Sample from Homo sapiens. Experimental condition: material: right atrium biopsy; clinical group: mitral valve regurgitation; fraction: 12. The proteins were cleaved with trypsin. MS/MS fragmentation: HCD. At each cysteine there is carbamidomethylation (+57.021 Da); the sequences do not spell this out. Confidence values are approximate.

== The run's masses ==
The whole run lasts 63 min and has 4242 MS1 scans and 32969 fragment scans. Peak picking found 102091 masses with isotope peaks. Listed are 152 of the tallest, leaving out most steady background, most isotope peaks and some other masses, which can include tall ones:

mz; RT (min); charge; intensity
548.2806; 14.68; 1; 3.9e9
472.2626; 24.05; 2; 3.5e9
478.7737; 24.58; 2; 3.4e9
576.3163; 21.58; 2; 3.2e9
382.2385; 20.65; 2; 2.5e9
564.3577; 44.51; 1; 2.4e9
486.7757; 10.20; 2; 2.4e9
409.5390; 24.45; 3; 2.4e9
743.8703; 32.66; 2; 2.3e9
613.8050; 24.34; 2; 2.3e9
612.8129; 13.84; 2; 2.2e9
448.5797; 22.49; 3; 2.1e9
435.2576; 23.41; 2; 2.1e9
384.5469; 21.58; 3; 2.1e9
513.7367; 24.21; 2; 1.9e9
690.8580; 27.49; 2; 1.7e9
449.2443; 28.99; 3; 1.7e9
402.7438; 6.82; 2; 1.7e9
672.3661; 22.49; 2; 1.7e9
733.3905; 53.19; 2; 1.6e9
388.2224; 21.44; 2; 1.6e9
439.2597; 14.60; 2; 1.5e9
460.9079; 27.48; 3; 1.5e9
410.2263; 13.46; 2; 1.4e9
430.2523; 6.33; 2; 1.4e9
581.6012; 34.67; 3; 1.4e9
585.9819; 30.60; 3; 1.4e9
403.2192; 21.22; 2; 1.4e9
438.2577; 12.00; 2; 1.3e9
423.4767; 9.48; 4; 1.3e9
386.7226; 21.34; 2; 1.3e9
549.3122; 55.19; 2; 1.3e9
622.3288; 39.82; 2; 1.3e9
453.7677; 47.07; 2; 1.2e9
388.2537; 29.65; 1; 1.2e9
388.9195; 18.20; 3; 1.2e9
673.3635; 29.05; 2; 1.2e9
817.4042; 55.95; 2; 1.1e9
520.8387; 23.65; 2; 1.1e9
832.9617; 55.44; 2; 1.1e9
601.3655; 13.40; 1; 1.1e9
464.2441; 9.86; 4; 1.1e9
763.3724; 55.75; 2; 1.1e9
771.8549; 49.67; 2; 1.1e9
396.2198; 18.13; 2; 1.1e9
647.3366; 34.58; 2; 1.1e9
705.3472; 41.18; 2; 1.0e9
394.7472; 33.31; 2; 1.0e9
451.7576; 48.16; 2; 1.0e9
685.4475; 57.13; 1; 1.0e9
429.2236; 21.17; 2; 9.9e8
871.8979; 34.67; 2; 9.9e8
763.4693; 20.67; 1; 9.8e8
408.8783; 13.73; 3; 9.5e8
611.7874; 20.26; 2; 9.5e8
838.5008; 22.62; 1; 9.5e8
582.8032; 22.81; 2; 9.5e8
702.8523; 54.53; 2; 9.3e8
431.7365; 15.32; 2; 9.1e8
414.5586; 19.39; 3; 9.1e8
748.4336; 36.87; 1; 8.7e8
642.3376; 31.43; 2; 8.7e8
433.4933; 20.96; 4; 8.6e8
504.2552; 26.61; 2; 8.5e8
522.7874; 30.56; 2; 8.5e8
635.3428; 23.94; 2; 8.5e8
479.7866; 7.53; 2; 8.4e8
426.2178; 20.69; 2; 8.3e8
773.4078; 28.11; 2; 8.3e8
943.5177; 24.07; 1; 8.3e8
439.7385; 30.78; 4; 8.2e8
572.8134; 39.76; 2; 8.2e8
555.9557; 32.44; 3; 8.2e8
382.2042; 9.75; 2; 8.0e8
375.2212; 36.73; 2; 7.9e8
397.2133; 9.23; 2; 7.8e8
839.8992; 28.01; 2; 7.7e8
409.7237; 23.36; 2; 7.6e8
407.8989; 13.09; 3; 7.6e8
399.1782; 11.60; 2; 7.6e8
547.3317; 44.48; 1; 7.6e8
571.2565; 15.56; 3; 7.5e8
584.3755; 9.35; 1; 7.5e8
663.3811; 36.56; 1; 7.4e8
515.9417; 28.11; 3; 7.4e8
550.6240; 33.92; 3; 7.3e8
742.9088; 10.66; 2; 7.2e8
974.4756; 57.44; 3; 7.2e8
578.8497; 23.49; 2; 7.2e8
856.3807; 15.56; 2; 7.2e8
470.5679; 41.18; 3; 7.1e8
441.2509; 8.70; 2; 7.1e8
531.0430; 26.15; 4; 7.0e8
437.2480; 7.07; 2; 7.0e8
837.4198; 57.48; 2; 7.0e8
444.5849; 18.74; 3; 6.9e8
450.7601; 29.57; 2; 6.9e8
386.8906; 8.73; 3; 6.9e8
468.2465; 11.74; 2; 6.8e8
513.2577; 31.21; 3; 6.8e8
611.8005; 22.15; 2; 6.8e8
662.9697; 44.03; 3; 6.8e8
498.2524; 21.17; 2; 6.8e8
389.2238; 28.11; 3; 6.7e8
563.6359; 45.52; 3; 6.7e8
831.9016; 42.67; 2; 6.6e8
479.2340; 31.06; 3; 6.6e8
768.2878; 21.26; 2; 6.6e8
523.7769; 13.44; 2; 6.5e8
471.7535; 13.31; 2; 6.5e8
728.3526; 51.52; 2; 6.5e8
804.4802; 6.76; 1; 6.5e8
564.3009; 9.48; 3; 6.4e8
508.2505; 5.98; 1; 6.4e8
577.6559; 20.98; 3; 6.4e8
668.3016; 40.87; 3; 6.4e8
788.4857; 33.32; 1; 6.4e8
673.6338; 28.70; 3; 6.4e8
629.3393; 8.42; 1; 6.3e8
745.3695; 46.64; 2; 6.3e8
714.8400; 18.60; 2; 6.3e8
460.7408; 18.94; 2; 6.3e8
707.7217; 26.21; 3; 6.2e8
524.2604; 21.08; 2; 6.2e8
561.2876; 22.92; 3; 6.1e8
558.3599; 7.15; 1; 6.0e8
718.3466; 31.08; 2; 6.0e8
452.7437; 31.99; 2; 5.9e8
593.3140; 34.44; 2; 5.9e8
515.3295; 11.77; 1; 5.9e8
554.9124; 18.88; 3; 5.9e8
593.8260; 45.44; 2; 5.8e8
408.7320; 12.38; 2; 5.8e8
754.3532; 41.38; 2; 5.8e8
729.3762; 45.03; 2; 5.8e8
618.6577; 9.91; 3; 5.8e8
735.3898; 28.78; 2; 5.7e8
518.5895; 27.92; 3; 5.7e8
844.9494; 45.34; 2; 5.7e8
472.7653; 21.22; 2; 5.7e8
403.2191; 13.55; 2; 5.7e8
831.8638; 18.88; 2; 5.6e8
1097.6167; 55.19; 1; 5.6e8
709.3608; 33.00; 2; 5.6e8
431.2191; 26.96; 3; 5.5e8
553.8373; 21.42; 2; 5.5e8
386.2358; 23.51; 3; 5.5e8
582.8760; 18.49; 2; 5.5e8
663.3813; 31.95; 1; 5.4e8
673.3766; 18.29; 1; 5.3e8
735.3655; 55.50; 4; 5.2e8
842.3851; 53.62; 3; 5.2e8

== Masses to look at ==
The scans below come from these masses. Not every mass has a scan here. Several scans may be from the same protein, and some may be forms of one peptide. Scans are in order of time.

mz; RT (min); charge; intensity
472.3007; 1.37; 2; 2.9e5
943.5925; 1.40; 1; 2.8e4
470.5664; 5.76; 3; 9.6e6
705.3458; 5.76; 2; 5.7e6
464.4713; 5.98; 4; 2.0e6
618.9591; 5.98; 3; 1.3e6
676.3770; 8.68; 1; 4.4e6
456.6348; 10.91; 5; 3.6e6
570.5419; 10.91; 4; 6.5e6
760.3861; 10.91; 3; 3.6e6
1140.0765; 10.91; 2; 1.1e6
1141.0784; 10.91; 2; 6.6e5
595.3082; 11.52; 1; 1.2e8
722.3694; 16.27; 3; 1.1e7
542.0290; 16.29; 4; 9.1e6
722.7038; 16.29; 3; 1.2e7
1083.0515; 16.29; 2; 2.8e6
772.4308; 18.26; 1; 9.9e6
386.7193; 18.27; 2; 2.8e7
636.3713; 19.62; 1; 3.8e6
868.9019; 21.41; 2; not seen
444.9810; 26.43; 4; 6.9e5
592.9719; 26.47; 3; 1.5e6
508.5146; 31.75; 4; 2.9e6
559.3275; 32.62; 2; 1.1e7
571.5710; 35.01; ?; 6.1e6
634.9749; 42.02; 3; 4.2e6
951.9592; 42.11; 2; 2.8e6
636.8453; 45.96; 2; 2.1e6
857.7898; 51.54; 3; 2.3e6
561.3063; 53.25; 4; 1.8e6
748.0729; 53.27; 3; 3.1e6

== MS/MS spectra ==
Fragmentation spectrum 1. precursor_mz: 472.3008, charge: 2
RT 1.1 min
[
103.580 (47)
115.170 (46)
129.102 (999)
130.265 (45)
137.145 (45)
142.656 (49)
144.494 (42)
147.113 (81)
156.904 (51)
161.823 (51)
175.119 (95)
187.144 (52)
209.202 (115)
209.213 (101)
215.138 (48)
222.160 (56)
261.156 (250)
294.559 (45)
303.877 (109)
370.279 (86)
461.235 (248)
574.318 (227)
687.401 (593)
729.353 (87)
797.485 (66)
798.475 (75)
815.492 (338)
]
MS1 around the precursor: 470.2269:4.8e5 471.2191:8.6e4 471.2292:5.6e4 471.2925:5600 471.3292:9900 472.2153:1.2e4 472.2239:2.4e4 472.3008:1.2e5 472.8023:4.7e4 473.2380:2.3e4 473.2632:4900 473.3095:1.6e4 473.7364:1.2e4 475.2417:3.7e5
ID: KKIIAENK
Confidence: very high
Not ruled out: none found
Source protein: Dihydropyrimidine dehydrogenase [NADP(+)] (DPYD, Q12882)
Peak assignments: 147.113 y1; 261.156 y2; 461.235 y4; 574.318 y5; 687.401 y6; 815.492 y7; 370.279 b3; 797.485 b7; 129.102 y1-18; 798.475 y7-17

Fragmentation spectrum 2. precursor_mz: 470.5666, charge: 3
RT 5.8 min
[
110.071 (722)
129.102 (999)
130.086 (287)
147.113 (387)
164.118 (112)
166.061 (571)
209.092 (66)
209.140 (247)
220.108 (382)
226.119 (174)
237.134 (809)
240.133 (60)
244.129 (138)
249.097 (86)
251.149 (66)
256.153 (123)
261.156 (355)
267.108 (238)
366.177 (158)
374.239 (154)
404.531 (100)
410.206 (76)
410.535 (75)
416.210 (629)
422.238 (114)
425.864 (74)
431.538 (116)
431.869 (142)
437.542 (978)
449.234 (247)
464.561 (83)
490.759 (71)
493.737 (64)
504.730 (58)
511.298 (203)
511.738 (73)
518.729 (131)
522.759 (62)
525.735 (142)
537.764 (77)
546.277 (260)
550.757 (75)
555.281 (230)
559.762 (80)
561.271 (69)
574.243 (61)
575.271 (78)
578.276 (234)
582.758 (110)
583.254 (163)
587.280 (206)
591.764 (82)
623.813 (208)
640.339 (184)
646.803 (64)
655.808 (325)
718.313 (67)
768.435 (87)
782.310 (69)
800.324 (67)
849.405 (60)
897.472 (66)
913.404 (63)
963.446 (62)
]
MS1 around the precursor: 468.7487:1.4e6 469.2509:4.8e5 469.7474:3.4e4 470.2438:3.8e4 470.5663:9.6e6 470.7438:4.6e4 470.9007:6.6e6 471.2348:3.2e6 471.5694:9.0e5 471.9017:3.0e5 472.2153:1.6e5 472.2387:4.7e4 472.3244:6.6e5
ID: VHEM[Oxidation]EKEHLNK
Confidence: very high
Not ruled out: none found
Source protein: Kinesin-1 heavy chain (KIF5B, P33176)
Peak assignments: 147.113 y1; 261.156 y2; 374.239 y3; 511.298 y4; 256.153 y4^2+; 640.339 y5; 768.435 y6; 897.472 y7; 522.759 y8^2+; 587.280 y9^2+; 655.808 y10^2+; 437.542 y10^3+; 237.134 b2; 366.177 b3; 518.729 b8^2+; 575.271 b9^2+; 129.102 y1-18; 130.086 y1-17; 244.129 y2-17; 490.759 y8-64^2+; 555.281 y9-64^2+; 578.276 y9-18^2+; 623.813 y10-64^2+; 646.803 y10-18^2+; 209.140 a2; 449.234 precursor-64^3+; 464.561 precursor-18^3+; 249.097 int(HE-18); 251.149 int(HL); 267.108 int(HE); 110.071 imm. H

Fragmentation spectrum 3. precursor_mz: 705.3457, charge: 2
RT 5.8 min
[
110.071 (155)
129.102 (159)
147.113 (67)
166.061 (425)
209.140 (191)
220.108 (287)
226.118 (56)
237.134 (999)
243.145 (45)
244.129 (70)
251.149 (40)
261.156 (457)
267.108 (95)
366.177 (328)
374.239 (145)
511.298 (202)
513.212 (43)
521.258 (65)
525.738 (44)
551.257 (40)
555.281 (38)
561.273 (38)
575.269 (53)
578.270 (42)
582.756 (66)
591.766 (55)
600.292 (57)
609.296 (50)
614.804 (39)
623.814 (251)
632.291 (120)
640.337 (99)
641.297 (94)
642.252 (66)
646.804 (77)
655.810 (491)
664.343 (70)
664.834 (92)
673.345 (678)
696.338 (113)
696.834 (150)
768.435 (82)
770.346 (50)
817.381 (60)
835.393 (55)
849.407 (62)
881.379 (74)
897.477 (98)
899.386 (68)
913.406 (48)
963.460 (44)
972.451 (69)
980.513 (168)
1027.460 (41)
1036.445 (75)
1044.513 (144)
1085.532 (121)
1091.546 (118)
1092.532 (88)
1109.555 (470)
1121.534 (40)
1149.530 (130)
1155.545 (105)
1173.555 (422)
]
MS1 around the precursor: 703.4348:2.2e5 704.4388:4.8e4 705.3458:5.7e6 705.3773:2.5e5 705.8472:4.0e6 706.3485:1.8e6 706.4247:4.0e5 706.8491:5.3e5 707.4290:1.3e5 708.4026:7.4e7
Same neutral mass as scan 2, in a different charge state and at about the same time. Shared peaks include scan 2's y1, y2, y3, y4, y5, y6, y7 and y10^2+.
ID: VHEM[Oxidation]EKEHLNK
Confidence: very high
Not ruled out: none found
Source protein: Kinesin-1 heavy chain (KIF5B, P33176)
Peak assignments: 147.113 y1; 261.156 y2; 374.239 y3; 511.298 y4; 640.337 y5; 768.435 y6; 897.477 y7; 1044.513 y8; 1173.555 y9; 655.810 y10^2+; 237.134 b2; 366.177 b3; 513.212 b4; 642.252 b5; 770.346 b6; 899.386 b7; 1036.445 b8; 1149.530 b9; 575.269 b9^2+; 632.291 b10^2+; 129.102 y1-18; 243.145 y2-18; 244.129 y2-17; 980.513 y8-64; 1109.555 y9-64; 1155.545 y9-18; 578.270 y9-18^2+; 623.814 y10-64^2+; 646.804 y10-18^2+; 835.393 b7-64; 881.379 b7-18; 972.451 b8-64; 1085.532 b9-64; 209.140 a2; 1121.534 a9; 673.345 precursor-64^2+; 696.338 precursor-18^2+; 696.834 precursor-17^2+; 251.149 int(HL); 267.108 int(HE); 110.071 imm. H

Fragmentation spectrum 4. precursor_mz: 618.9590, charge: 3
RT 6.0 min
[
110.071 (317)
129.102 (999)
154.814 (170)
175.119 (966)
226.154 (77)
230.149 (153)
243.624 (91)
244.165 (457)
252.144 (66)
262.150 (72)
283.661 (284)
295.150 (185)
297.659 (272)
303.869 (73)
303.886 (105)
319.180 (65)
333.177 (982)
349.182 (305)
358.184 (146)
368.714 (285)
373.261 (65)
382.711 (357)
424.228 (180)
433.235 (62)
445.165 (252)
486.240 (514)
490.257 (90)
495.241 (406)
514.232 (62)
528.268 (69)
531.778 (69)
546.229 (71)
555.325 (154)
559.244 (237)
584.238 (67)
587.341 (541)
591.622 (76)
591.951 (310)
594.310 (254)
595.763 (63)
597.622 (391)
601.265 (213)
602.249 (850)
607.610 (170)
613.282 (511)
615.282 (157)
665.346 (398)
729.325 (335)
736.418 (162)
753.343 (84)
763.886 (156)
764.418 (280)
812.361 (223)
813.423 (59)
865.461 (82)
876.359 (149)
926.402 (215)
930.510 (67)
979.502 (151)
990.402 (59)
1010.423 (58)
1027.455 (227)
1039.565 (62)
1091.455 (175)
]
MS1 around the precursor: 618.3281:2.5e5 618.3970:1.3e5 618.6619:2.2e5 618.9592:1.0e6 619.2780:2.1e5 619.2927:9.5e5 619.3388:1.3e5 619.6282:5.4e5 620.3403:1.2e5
ID: SNRHVAVTNM[Oxidation]NEHSSR
Confidence: very high
Not ruled out: none found
Source protein: Kinesin-1 heavy chain (KIF5B, P33176) (or a close relative)
Peak assignments: 175.119 y1; 262.150 y2; 349.182 y3; 486.240 y4; 243.624 y4^2+; 615.282 y5; 729.325 y6; 876.359 y7; 990.402 y8; 1091.455 y9; 546.229 y9^2+; 595.763 y10^2+; 358.184 b3; 495.241 b4; 594.310 b5; 297.659 b5^2+; 665.346 b6; 333.177 b6^2+; 764.418 b7; 382.711 b7^2+; 865.461 b8; 433.235 b8^2+; 979.502 b9; 490.257 b9^2+; 812.361 y7-64; 926.402 y8-64; 1027.455 y9-64; 514.232 y9-64^2+; 424.228 b8-18^2+; 736.418 a7; 597.622 precursor-64^3+; 613.282 precursor-17^3+; 110.071 imm. H

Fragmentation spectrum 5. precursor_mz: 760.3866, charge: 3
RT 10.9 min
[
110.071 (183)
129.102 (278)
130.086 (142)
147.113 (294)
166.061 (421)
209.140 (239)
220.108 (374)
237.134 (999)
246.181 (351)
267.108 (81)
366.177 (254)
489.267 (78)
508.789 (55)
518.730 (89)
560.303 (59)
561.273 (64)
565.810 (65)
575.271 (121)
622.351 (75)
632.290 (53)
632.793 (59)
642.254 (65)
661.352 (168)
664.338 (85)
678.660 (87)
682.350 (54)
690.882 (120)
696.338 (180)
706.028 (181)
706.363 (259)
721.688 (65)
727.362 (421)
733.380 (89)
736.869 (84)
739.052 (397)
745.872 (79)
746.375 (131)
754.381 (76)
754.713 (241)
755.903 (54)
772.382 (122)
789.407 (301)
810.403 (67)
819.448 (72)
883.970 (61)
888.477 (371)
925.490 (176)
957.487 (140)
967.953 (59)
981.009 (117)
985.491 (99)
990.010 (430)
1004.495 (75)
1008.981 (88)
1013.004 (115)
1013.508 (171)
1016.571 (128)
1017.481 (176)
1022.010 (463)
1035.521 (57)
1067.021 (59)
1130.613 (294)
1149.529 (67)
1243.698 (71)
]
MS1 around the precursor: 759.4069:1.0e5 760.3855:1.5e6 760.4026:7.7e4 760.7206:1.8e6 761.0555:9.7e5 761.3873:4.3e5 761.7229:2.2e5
Compared with scan 2, the neutral mass is about 869.46 Da heavier. Recurring here: scan 2's b2, b3, b8^2+, b9^2+ and y1. Shifted by that mass, divided by the ion's charge: that scan's y2 to 1130.613 (y10 here), y3 to 1243.698 (y11 here), y4^2+ to 690.882 (y12^2+ here), y8^2+ to 957.487 (y16^2+ here), y9^2+ to 1022.010 (y17^2+ here).
ID: VHEM[Oxidation]EKEHLNKVQTANEVK
Confidence: very high
Not ruled out: none found
Source protein: Kinesin-1 heavy chain (KIF5B, P33176)
Peak assignments: 147.113 y1; 246.181 y2; 489.267 y4; 560.303 y5; 661.352 y6; 789.407 y7; 888.477 y8; 1016.571 y9; 508.789 y9^2+; 1130.613 y10; 565.810 y10^2+; 1243.698 y11; 622.351 y11^2+; 690.882 y12^2+; 819.448 y14^2+; 883.970 y15^2+; 957.487 y16^2+; 1022.010 y17^2+; 727.362 y18^3+; 237.134 b2; 366.177 b3; 642.254 b5; 518.730 b8^2+; 1149.529 b9; 575.271 b9^2+; 632.290 b10^2+; 696.338 b11^2+; 745.872 b12^2+; 1017.481 b17^2+; 1067.021 b18^2+; 129.102 y1-18; 130.086 y1-17; 772.382 y7-17; 925.490 y16-64^2+; 990.010 y17-64^2+; 1013.004 y17-18^2+; 736.869 b12-18^2+; 1008.981 b17-17^2+; 209.140 a2; 739.052 precursor-64^3+; 754.381 precursor-18^3+; 754.713 precursor-17^3+; 267.108 int(HE); 110.071 imm. H; 632.793 b10^2+ iso1; 746.375 b12^2+ iso1; 1013.508 y17-18^2+ iso1

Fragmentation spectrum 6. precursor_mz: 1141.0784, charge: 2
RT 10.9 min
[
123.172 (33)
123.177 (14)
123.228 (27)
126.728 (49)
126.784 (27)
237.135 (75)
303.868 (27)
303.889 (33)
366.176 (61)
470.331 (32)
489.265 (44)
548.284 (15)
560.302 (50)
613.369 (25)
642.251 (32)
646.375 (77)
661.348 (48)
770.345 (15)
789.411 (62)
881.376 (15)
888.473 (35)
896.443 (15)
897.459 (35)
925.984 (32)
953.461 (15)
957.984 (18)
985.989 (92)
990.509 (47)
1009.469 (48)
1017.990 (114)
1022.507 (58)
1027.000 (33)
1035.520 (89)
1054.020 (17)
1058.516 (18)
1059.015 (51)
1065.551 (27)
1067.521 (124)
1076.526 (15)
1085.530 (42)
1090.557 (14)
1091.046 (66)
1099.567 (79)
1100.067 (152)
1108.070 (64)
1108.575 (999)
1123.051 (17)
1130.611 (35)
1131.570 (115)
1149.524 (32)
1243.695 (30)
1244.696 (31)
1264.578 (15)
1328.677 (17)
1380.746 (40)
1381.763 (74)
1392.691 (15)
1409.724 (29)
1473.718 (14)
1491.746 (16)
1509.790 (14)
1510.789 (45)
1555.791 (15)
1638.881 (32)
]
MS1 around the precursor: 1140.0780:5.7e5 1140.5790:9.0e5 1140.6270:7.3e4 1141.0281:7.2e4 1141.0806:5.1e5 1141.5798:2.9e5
ID: VHEM[Oxidation]EKEHLN[Deamidated]KVQTANEVK isolated at M+1
Confidence: low
Not ruled out: VHEM[Oxidation]EKEHLNKVQTANEVK isolated at M+2 [low]
Source protein: Kinesin-1 heavy chain (KIF5B, P33176)
Peak assignments, taking the likeliest candidate: 489.265 y4; 560.302 y5; 661.348 y6; 789.411 y7; 888.473 y8; 1244.696 y11; 1381.763 y12; 1510.789 y13; 1638.881 y14; 957.984 y16^2+; 1022.507 y17^2+; 1091.046 y18^2+; 237.135 b2; 366.176 b3; 642.251 b5; 770.345 b6; 1149.524 b9; 1264.578 b10; 1491.746 b12; 896.443 b15^2+; 953.461 b16^2+; 1017.990 b17^2+; 1067.521 b18^2+; 925.984 y16-64^2+; 990.509 y17-64^2+; 881.376 b7-18; 1473.718 b12-18; 1555.791 b13-64; 1009.469 b17-17^2+; 1058.516 b18-18^2+; 1059.015 b18-17^2+; 1108.575 precursor-64^2+; 1131.570 precursor-18^2+

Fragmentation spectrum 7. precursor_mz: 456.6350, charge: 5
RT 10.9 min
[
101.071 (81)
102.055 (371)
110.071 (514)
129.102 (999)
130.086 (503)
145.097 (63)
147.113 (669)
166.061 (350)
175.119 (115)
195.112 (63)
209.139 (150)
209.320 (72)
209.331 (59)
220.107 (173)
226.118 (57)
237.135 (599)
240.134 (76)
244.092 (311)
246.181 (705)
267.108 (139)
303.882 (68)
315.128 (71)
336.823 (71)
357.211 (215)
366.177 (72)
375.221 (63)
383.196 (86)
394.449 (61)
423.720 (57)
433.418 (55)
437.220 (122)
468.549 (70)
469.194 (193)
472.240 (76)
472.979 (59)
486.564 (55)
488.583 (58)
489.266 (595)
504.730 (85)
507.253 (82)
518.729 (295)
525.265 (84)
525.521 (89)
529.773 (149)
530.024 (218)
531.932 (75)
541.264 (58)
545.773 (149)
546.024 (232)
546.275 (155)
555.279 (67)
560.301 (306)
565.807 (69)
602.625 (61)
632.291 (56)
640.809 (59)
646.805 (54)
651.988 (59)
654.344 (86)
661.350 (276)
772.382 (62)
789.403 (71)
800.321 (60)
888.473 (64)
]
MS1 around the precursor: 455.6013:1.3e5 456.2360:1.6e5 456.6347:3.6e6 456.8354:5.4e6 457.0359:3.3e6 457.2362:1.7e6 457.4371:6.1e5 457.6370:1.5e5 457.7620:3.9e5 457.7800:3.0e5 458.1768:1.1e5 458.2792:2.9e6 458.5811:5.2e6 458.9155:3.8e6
Same neutral mass as scan 5, at another charge and at about the same time. The peaks in common include scan 5's y1, y2, y4, y5, y6, y7, y8 and y10^2+.
ID: VHEM[Oxidation]EKEHLNKVQTANEVK
Confidence: very high
Not ruled out: none found
Source protein: Kinesin-1 heavy chain (KIF5B, P33176)
Peak assignments: 147.113 y1; 246.181 y2; 375.221 y3; 489.266 y4; 560.301 y5; 661.350 y6; 789.403 y7; 888.473 y8; 565.807 y10^2+; 237.135 b2; 366.177 b3; 518.729 b8^2+; 632.291 b10^2+; 129.102 y1-18; 130.086 y1-17; 357.211 y3-18; 472.240 y4-17; 772.382 y7-17; 209.139 a2; 244.092 int(NE); 267.108 int(HE); 315.128 int(ANE); 101.071 imm. Q; 102.055 imm. E; 110.071 imm. H

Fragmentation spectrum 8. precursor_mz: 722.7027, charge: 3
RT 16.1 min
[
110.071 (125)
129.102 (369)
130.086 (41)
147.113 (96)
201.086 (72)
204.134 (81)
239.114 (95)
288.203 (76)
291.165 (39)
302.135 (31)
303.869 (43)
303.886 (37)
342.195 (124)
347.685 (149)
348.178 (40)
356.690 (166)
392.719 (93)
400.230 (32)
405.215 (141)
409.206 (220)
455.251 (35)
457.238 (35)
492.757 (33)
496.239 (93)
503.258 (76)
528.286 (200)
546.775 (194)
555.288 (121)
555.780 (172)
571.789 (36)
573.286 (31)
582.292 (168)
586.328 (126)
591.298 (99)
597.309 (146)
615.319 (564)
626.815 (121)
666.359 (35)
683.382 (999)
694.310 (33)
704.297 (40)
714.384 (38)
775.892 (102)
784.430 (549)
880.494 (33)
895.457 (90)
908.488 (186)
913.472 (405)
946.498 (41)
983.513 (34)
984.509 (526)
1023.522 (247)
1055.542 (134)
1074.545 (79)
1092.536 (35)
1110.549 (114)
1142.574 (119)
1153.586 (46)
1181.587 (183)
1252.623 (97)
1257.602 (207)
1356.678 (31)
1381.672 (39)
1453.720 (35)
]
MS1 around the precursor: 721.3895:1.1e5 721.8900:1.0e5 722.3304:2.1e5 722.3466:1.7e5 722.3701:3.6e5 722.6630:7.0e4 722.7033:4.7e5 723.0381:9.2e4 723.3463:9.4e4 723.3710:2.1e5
ID: TRAAQSPPVDSAAETPPREGK isolated at M+1
Confidence: very high
Not ruled out: none found
Source protein: Heat shock protein beta-3 (HSPB3, Q12988)
Peak assignments: 147.113 y1; 204.134 y2; 586.328 y5; 683.382 y6; 342.195 y6^2+; 784.430 y7; 392.719 y7^2+; 913.472 y8; 457.238 y8^2+; 984.509 y9; 492.757 y9^2+; 1055.542 y10; 1142.574 y11; 571.789 y11^2+; 1257.602 y12; 1356.678 y13; 1453.720 y14; 775.892 y15^2+; 400.230 b4; 528.286 b5; 615.319 b6; 356.690 b7^2+; 405.215 b8^2+; 908.488 b9; 1023.522 b10; 1110.549 b11; 555.780 b11^2+; 1181.587 b12; 591.298 b12^2+; 1252.623 b13; 626.815 b13^2+; 1381.672 b14; 129.102 y1-18; 130.086 y1-17; 666.359 y6-17; 895.457 y8-18; 597.309 b6-18; 347.685 b7-18^2+; 348.178 b7-17^2+; 503.258 b10-18^2+; 1092.536 b11-18; 546.775 b11-18^2+; 582.292 b12-18^2+; 880.494 a9; 1153.586 a12; 201.086 int(AE); 302.135 int(VDS); 409.206 int(PPVD); 496.239 int(PPVDS)

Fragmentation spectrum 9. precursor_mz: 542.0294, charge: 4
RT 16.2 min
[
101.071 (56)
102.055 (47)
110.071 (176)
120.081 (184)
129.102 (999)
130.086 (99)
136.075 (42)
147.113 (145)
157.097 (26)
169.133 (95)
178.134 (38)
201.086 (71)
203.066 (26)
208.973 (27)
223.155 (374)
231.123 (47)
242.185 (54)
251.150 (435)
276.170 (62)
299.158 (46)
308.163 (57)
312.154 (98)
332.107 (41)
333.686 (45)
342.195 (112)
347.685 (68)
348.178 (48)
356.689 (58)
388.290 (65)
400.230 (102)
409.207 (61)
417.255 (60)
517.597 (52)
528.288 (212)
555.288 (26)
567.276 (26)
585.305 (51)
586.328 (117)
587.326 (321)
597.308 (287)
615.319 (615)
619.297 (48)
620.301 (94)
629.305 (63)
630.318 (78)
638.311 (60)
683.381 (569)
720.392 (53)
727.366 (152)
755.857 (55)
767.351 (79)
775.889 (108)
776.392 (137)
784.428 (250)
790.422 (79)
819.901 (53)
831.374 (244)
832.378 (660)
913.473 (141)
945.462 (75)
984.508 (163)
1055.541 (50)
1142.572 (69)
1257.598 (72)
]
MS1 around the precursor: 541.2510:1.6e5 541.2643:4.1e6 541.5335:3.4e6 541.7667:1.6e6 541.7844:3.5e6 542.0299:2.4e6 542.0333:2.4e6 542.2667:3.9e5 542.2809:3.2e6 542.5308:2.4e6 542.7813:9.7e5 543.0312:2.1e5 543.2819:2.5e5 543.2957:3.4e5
ID: TRAAQSPPVDSAAETPPREGK
Confidence: very high
Not ruled out: none found
Source protein: Heat shock protein beta-3 (HSPB3, Q12988)
Peak assignments: 147.113 y1; 586.328 y5; 683.381 y6; 342.195 y6^2+; 784.428 y7; 913.473 y8; 984.508 y9; 1055.541 y10; 1142.572 y11; 1257.598 y12; 629.305 y12^2+; 727.366 y14^2+; 775.889 y15^2+; 517.597 y15^3+; 400.230 b4; 528.288 b5; 615.319 b6; 308.163 b6^2+; 356.689 b7^2+; 129.102 y1-18; 130.086 y1-17; 620.301 y12-18^2+; 945.462 y19-18^2+; 597.308 b6-18; 299.158 b6-18^2+; 347.685 b7-18^2+; 348.178 b7-17^2+; 587.326 a6; 201.086 int(AE); 203.066 int(DS); 312.154 int(PVD); 409.207 int(PPVD); 567.276 int(PPVDSA); 101.071 imm. Q; 102.055 imm. E; 776.392 y15^2+ iso1

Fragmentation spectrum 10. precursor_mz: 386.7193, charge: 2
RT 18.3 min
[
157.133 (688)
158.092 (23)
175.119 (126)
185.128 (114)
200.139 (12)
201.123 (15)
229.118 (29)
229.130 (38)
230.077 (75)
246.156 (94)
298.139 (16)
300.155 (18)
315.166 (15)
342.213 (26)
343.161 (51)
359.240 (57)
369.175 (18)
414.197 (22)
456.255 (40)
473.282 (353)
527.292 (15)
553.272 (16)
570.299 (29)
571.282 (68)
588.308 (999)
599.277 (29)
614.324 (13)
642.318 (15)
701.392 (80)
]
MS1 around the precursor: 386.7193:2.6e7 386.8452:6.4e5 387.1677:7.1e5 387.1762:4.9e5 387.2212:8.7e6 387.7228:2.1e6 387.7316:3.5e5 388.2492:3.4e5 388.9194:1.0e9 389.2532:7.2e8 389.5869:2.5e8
ID: ALDNLAR
Confidence: very high
Not ruled out: none found
Source protein: Apolipoprotein L1 (APOL1, O14791)
Peak assignments: 175.119 y1; 246.156 y2; 359.240 y3; 473.282 y4; 588.308 y5; 701.392 y6; 185.128 b2; 300.155 b3; 414.197 b4; 158.092 y1-17; 229.130 y2-17; 342.213 y3-17; 456.255 y4-17; 570.299 y5-18; 571.282 y5-17; 157.133 a2; 201.123 int(LD-28); 229.118 int(LD); 230.077 int(DN); 343.161 int(LDN)

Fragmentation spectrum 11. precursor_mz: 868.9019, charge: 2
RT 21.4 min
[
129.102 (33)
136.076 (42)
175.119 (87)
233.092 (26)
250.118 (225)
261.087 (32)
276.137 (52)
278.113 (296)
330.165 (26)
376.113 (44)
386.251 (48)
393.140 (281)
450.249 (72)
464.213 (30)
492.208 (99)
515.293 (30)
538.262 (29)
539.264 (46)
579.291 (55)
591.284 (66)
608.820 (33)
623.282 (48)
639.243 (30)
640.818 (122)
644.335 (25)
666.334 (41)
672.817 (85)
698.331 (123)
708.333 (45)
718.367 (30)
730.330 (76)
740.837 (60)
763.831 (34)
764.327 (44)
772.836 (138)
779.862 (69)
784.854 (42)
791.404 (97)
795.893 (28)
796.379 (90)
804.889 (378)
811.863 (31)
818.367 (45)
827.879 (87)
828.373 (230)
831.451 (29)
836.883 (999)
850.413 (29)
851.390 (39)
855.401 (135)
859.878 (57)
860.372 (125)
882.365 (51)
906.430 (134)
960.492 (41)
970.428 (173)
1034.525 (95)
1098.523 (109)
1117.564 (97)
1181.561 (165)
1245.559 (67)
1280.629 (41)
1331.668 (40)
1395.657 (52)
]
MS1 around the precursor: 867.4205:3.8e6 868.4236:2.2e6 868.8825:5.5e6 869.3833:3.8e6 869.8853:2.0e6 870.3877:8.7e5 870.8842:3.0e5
ID: M[Oxidation]EENEKELAACQLR
Confidence: high
Not ruled out: none found
Source protein: Kinesin-1 heavy chain (KIF5B, P33176)
Peak assignments: 175.119 y1; 718.367 y6; 831.451 y7; 960.492 y8; 1331.668 y11; 666.334 y11^2+; 772.836 b13-18^2+

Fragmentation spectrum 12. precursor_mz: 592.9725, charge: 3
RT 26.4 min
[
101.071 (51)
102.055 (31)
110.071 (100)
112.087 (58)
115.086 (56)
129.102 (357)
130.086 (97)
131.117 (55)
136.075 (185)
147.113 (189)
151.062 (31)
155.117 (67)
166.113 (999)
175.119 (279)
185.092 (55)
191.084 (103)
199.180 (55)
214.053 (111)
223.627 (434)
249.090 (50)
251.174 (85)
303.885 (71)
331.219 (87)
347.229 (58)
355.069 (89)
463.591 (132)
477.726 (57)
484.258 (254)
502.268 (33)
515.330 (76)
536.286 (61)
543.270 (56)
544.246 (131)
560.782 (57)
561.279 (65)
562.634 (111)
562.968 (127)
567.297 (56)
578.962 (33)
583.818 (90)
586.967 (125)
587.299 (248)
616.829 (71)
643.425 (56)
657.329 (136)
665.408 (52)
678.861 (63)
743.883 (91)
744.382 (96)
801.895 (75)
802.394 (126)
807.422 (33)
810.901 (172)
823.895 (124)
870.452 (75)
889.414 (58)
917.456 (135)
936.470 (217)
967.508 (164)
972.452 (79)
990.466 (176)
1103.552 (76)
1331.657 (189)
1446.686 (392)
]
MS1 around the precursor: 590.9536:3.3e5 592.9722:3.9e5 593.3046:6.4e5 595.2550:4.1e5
ID: LCDRVASSTLLDDRR
Confidence: very high
Not ruled out: none found
Source protein: General vesicular transport factor p115 (USO1, O60763)
Peak assignments: 175.119 y1; 331.219 y2; 166.113 y2^2+; 223.627 y3^2+; 561.279 y4; 567.297 y10^2+; 616.829 y11^2+; 463.591 y12^3+; 802.394 b7; 889.414 b8; 990.466 b9; 1103.552 b10; 1331.657 b12; 1446.686 b13; 801.895 b14^2+; 543.270 y4-18; 544.246 y4-17; 657.329 y5-17; 743.883 y13-17^2+; 823.895 y14-17^2+; 972.452 b9-18; 586.967 precursor-18^3+; 587.299 precursor-17^3+; 112.087 imm. R-17; 744.382 y13-17^2+ iso1

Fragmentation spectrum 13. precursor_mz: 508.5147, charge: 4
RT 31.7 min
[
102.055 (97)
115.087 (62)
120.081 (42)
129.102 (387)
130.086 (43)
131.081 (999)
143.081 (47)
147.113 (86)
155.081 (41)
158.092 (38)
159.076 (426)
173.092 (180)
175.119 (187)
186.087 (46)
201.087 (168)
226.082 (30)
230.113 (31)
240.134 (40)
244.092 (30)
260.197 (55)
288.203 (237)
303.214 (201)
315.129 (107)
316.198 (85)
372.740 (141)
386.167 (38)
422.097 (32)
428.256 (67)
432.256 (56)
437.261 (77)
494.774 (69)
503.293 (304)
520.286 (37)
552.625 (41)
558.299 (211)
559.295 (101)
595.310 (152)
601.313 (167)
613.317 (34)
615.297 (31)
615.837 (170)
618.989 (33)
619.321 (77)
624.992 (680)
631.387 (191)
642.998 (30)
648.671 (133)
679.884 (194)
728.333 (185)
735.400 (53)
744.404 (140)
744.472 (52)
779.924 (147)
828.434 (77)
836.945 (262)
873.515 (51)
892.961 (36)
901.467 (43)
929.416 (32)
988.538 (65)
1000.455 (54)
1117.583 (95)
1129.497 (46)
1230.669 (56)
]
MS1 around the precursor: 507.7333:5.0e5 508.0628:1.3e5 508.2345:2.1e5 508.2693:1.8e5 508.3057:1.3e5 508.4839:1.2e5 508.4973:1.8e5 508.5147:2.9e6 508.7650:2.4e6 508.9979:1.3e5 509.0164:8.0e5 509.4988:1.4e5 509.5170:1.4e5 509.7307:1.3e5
ID: not identified

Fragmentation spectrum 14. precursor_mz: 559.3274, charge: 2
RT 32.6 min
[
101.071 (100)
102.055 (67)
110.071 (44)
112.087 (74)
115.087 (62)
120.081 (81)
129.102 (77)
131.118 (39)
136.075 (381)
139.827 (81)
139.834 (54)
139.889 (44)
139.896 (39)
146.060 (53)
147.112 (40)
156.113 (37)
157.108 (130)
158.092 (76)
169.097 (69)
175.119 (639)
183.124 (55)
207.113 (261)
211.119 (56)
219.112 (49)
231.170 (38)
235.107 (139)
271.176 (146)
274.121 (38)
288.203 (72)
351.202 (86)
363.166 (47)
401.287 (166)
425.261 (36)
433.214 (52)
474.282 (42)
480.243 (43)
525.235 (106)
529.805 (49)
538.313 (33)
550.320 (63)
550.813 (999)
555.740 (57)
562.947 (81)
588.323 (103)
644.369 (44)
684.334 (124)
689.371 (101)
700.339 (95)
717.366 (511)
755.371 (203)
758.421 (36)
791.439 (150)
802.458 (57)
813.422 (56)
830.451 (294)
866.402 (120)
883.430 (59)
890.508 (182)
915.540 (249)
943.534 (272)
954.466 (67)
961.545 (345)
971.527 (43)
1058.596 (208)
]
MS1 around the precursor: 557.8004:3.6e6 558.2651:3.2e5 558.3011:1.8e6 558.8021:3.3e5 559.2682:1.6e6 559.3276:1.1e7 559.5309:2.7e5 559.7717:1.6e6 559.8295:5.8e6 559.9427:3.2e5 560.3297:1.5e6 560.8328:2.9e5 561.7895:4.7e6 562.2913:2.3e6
ID: RAVFNEILR
Confidence: very high
Not ruled out: none found
Source protein: HCLS1-binding protein 3 (HS1BP3, Q53T59)
Peak assignments: 175.119 y1; 288.203 y2; 401.287 y3; 644.369 y5; 791.439 y6; 890.508 y7; 961.545 y8; 474.282 b4; 588.323 b5; 717.366 b6; 830.451 b7; 943.534 b8; 157.108 y1-18; 158.092 y1-17; 271.176 y2-17; 211.119 b2-17; 700.339 b6-17; 813.422 b7-17; 689.371 a6; 802.458 a7; 915.540 a8; 550.320 precursor-18^2+; 550.813 precursor-17^2+; 102.055 imm. E; 112.087 imm. R-17; 120.081 imm. F

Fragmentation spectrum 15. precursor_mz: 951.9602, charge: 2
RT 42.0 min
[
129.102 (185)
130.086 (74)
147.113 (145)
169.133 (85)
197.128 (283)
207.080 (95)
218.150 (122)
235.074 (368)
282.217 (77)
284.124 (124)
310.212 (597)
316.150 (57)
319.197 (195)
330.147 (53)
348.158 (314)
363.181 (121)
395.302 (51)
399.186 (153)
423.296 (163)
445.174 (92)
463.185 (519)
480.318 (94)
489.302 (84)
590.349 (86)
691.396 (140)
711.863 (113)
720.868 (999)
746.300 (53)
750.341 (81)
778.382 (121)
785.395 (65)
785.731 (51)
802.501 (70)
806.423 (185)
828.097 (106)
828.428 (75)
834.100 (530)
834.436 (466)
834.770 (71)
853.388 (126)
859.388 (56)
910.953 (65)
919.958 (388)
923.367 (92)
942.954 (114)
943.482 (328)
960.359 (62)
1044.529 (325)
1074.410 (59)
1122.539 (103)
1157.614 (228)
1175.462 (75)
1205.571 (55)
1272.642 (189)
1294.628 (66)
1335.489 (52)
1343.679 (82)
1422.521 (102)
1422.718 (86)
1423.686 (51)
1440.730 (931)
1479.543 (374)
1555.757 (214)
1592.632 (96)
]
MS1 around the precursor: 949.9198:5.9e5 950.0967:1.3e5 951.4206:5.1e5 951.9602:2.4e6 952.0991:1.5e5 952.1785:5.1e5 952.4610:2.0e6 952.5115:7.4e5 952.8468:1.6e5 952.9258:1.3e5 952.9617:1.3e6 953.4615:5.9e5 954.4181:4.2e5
ID: M[Oxidation]SLDPADLTHDTTGLTAK
Confidence: very high
Not ruled out: none found
Source protein: Neudesin (NENF, Q9UMX5)
Peak assignments: 147.113 y1; 218.150 y2; 319.197 y3; 489.302 y5; 590.349 y6; 691.396 y7; 806.423 y8; 943.482 y9; 1044.529 y10; 1157.614 y11; 1272.642 y12; 1343.679 y13; 1440.730 y14; 720.868 y14^2+; 1555.757 y15; 778.382 y15^2+; 235.074 b2; 348.158 b3; 463.185 b4; 746.300 b7; 859.388 b8; 129.102 y1-18; 130.086 y1-17; 1422.718 y14-18; 711.863 y14-18^2+; 330.147 b3-18; 399.186 b4-64; 445.174 b4-18; 207.080 a2; 919.958 precursor-64^2+; 942.954 precursor-18^2+; 284.124 int(DPA); 316.150 int(SLD)

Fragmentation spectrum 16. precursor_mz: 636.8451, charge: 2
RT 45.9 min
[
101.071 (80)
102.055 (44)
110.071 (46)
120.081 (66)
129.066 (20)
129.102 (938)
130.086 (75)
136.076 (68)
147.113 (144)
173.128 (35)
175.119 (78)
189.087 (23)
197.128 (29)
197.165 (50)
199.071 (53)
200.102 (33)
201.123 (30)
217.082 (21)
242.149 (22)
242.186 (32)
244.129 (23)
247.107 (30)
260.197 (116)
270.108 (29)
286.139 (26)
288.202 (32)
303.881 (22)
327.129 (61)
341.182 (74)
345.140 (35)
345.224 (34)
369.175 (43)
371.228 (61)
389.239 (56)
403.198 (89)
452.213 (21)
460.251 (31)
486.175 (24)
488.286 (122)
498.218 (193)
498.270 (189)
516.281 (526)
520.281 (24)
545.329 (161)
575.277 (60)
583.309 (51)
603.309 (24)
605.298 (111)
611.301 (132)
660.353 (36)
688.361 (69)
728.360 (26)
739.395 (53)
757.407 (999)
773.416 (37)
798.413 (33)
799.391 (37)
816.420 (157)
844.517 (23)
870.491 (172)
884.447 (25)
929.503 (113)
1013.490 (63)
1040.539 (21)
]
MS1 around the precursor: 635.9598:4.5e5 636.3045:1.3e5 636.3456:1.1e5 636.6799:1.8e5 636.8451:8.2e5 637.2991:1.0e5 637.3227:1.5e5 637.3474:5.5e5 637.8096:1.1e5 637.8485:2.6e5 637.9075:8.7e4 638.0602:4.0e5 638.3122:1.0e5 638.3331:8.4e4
ID: [Gln->pyro-Glu]-QYKLPDGVEIK
Confidence: very high
Not ruled out: none found
Source protein: Heat shock protein beta-3 (HSPB3, Q12988)
Peak assignments: 147.113 y1; 260.197 y2; 389.239 y3; 545.329 y5; 660.353 y6; 757.407 y7; 870.491 y8; 403.198 b3; 516.281 b4; 728.360 b6; 884.447 b8; 1013.490 b9; 129.102 y1-18; 130.086 y1-17; 242.186 y2-18; 371.228 y3-18; 739.395 y7-18; 498.270 b4-18; 247.107 a2; 488.286 a4; 270.108 int(PDG); 286.139 int(GVE); 369.175 int(PDGV); 498.218 int(PDGVE); 611.301 int(PDGVEI); 101.071 imm. Q; 102.055 imm. E; 136.076 imm. Y

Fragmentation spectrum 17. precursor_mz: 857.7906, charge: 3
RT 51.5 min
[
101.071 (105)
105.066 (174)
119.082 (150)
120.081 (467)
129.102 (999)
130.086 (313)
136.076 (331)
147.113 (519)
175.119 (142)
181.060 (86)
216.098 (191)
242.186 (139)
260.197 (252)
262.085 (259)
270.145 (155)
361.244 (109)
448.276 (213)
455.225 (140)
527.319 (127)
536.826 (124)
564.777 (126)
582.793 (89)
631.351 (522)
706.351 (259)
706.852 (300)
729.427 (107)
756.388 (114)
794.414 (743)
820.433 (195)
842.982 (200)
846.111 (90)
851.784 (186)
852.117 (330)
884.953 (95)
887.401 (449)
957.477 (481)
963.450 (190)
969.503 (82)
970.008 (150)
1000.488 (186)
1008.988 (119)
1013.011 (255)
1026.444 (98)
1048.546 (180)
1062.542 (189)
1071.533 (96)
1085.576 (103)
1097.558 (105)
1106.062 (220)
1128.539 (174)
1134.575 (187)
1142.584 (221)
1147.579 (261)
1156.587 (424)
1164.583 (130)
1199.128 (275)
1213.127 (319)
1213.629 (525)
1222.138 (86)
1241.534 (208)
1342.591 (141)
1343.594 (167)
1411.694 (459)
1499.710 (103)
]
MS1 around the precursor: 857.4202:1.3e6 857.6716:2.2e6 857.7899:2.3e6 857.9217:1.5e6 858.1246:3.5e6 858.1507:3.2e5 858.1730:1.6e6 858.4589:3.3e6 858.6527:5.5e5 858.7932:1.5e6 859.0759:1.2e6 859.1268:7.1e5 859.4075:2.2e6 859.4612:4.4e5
ID: NMIREQDLQLEELRQQVSTLK
Confidence: very high
Not ruled out: none found
Source protein: General vesicular transport factor p115 (USO1, O60763)
Peak assignments: 147.113 y1; 260.197 y2; 361.244 y3; 448.276 y4; 536.826 y9^2+; 842.982 y14^2+; 887.401 b7; 1000.488 b8; 1128.539 b9; 564.777 b9^2+; 1499.710 b12; 884.953 b14^2+; 1013.011 b16^2+; 1062.542 b17^2+; 1106.062 b18^2+; 1156.587 b19^2+; 1213.127 b20^2+; 129.102 y1-18; 130.086 y1-17; 242.186 y2-18; 1097.558 b18-17^2+; 1147.579 b19-18^2+; 851.784 precursor-18^3+; 852.117 precursor-17^3+; 101.071 imm. Q; 1213.629 b20^2+ iso1

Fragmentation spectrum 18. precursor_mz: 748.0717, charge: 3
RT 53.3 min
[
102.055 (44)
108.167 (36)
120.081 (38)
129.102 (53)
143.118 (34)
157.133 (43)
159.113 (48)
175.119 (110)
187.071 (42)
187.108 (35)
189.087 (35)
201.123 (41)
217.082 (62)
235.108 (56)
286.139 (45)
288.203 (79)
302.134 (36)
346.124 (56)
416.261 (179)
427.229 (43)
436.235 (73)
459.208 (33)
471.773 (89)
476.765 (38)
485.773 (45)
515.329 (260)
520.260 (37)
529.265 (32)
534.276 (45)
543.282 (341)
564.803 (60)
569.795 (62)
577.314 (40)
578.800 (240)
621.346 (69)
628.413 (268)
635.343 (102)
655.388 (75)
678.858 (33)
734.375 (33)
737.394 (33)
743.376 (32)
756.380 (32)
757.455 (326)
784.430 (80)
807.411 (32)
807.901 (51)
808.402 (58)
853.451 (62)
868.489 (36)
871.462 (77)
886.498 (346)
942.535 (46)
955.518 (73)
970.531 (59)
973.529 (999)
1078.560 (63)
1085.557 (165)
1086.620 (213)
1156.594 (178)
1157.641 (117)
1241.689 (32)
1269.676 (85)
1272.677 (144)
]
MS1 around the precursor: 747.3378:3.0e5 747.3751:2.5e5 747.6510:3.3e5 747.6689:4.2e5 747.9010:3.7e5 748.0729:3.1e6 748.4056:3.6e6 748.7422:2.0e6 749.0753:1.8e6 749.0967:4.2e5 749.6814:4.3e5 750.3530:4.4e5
ID: KRQLEESVDALSEELVQLR
Confidence: very high
Not ruled out: none found
Source protein: Kinesin-1 heavy chain (KIF5B, P33176)
Peak assignments: 175.119 y1; 288.203 y2; 416.261 y3; 515.329 y4; 628.413 y5; 757.455 y6; 886.498 y7; 973.529 y8; 1086.620 y9; 1157.641 y10; 1272.677 y11; 655.388 b5; 784.430 b6; 871.462 b7; 436.235 b7^2+; 970.531 b8; 485.773 b8^2+; 1085.557 b9; 543.282 b9^2+; 1156.594 b10; 578.800 b10^2+; 1269.676 b11; 635.343 b11^2+; 678.858 b12^2+; 743.376 b13^2+; 807.901 b14^2+; 868.489 y7-18; 955.518 y8-18; 853.451 b7-18; 427.229 b7-18^2+; 476.765 b8-18^2+; 534.276 b9-18^2+; 569.795 b10-18^2+; 734.375 b13-18^2+; 942.535 a8; 1241.689 a11; 159.113 int(SV-28); 187.071 int(DA); 187.108 int(SV); 189.087 int(ES-28); 201.123 int(LS); 217.082 int(ES); 286.139 int(VDA); 302.134 int(SVD); 346.124 int(EES); 459.208 int(LEES); 102.055 imm. E; 808.402 b14^2+ iso1

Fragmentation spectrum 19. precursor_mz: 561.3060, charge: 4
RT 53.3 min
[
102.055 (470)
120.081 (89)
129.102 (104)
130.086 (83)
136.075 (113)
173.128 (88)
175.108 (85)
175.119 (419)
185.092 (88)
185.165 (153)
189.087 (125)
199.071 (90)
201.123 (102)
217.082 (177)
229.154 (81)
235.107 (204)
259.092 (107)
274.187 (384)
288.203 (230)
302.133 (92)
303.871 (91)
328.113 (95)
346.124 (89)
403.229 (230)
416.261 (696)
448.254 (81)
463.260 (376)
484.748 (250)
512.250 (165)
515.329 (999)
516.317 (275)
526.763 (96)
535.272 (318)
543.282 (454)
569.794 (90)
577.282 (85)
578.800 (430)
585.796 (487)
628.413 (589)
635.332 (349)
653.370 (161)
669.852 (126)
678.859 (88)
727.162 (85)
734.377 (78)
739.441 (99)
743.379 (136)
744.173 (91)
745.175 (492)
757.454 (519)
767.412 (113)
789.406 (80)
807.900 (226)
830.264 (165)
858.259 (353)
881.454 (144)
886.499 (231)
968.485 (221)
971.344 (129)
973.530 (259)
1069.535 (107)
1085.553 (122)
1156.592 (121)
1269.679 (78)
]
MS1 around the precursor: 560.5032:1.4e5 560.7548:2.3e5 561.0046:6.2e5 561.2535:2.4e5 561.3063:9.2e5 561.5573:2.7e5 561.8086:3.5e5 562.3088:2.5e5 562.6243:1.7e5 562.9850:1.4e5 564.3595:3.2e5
Same neutral mass as scan 18, in a different charge state and at about the same time. The peaks in common include that scan's y1, y2, y3, y4, y5, y6, y7 and y8.
ID: KRQLEESVDALSEELVQLR
Confidence: very high
Not ruled out: none found
Source protein: Kinesin-1 heavy chain (KIF5B, P33176)
Peak assignments: 175.119 y1; 288.203 y2; 416.261 y3; 515.329 y4; 628.413 y5; 757.454 y6; 886.499 y7; 973.530 y8; 1085.553 b9; 543.282 b9^2+; 1156.592 b10; 578.800 b10^2+; 1269.679 b11; 678.859 b12^2+; 743.379 b13^2+; 807.900 b14^2+; 739.441 y6-18; 569.794 b10-18^2+; 669.852 b12-18^2+; 734.377 b13-18^2+; 173.128 int(LS-28); 189.087 int(ES-28); 199.071 int(ES-18); 201.123 int(LS); 217.082 int(ES); 259.092 int(EE); 302.133 int(SVD); 328.113 int(EES-18); 346.124 int(EES); 102.055 imm. E

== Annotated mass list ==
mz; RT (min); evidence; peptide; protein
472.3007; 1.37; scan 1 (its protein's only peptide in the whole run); KKIIAENK; DPYD (rests on one peptide)
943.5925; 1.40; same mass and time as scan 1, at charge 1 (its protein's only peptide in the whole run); KKIIAENK; DPYD (rests on one peptide)
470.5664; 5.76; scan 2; VHEM[Oxidation]EKEHLNK; KIF5B
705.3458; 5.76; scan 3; VHEM[Oxidation]EKEHLNK; KIF5B
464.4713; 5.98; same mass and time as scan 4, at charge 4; SNRHVAVTNM[Oxidation]NEHSSR; KIF5B (or a close relative)
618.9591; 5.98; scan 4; SNRHVAVTNM[Oxidation]NEHSSR; KIF5B (or a close relative)
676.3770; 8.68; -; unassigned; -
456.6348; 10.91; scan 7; VHEM[Oxidation]EKEHLNKVQTANEVK; KIF5B
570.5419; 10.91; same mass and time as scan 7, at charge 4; VHEM[Oxidation]EKEHLNKVQTANEVK; KIF5B
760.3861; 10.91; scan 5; VHEM[Oxidation]EKEHLNKVQTANEVK; KIF5B
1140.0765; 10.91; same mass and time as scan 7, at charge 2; VHEM[Oxidation]EKEHLNKVQTANEVK; KIF5B
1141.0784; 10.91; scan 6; VHEM[Oxidation]EKEHLN[Deamidated]KVQTANEVK isolated at M+1 (uncertain); KIF5B
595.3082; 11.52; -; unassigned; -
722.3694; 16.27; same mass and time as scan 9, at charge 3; TRAAQSPPVDSAAETPPREGK; HSPB3
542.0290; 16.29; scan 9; TRAAQSPPVDSAAETPPREGK; HSPB3
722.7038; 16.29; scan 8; TRAAQSPPVDSAAETPPREGK isolated at M+1; HSPB3
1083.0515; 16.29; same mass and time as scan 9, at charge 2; TRAAQSPPVDSAAETPPREGK; HSPB3
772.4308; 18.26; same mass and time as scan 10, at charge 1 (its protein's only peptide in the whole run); ALDNLAR; APOL1 (rests on one peptide)
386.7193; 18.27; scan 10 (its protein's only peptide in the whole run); ALDNLAR; APOL1 (rests on one peptide)
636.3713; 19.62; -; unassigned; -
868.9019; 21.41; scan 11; M[Oxidation]EENEKELAACQLR; KIF5B
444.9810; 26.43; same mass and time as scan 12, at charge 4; LCDRVASSTLLDDRR; USO1
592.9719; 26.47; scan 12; LCDRVASSTLLDDRR; USO1
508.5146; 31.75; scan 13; unassigned; -
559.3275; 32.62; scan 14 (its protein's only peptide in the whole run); RAVFNEILR; HS1BP3 (rests on one peptide)
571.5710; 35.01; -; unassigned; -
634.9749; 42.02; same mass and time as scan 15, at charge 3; M[Oxidation]SLDPADLTHDTTGLTAK; NENF
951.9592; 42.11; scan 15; M[Oxidation]SLDPADLTHDTTGLTAK; NENF
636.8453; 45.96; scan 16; [Gln->pyro-Glu]-QYKLPDGVEIK; HSPB3
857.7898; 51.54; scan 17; NMIREQDLQLEELRQQVSTLK; USO1
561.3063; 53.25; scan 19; KRQLEESVDALSEELVQLR; KIF5B
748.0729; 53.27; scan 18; KRQLEESVDALSEELVQLR; KIF5B

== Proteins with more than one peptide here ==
- Scans 2, 3, 4, 5, 6, 7, 11, 18 and 19: 5 peptides of Kinesin-1 heavy chain (KIF5B, P33176). These scans cover residues 188-203, 622-635, 657-675 and 680-698 of its 963 residues. 1 of the peptides could also come from a close relative.
- Scans 8, 9 and 16: 2 peptides of Heat shock protein beta-3 (HSPB3, Q12988). These scans cover residues 48-68 and 117-127 of its 150 residues.
- Scans 12 and 17: 2 peptides of General vesicular transport factor p115 (USO1, O60763). These scans cover residues 26-40 and 657-677 of its 962 residues.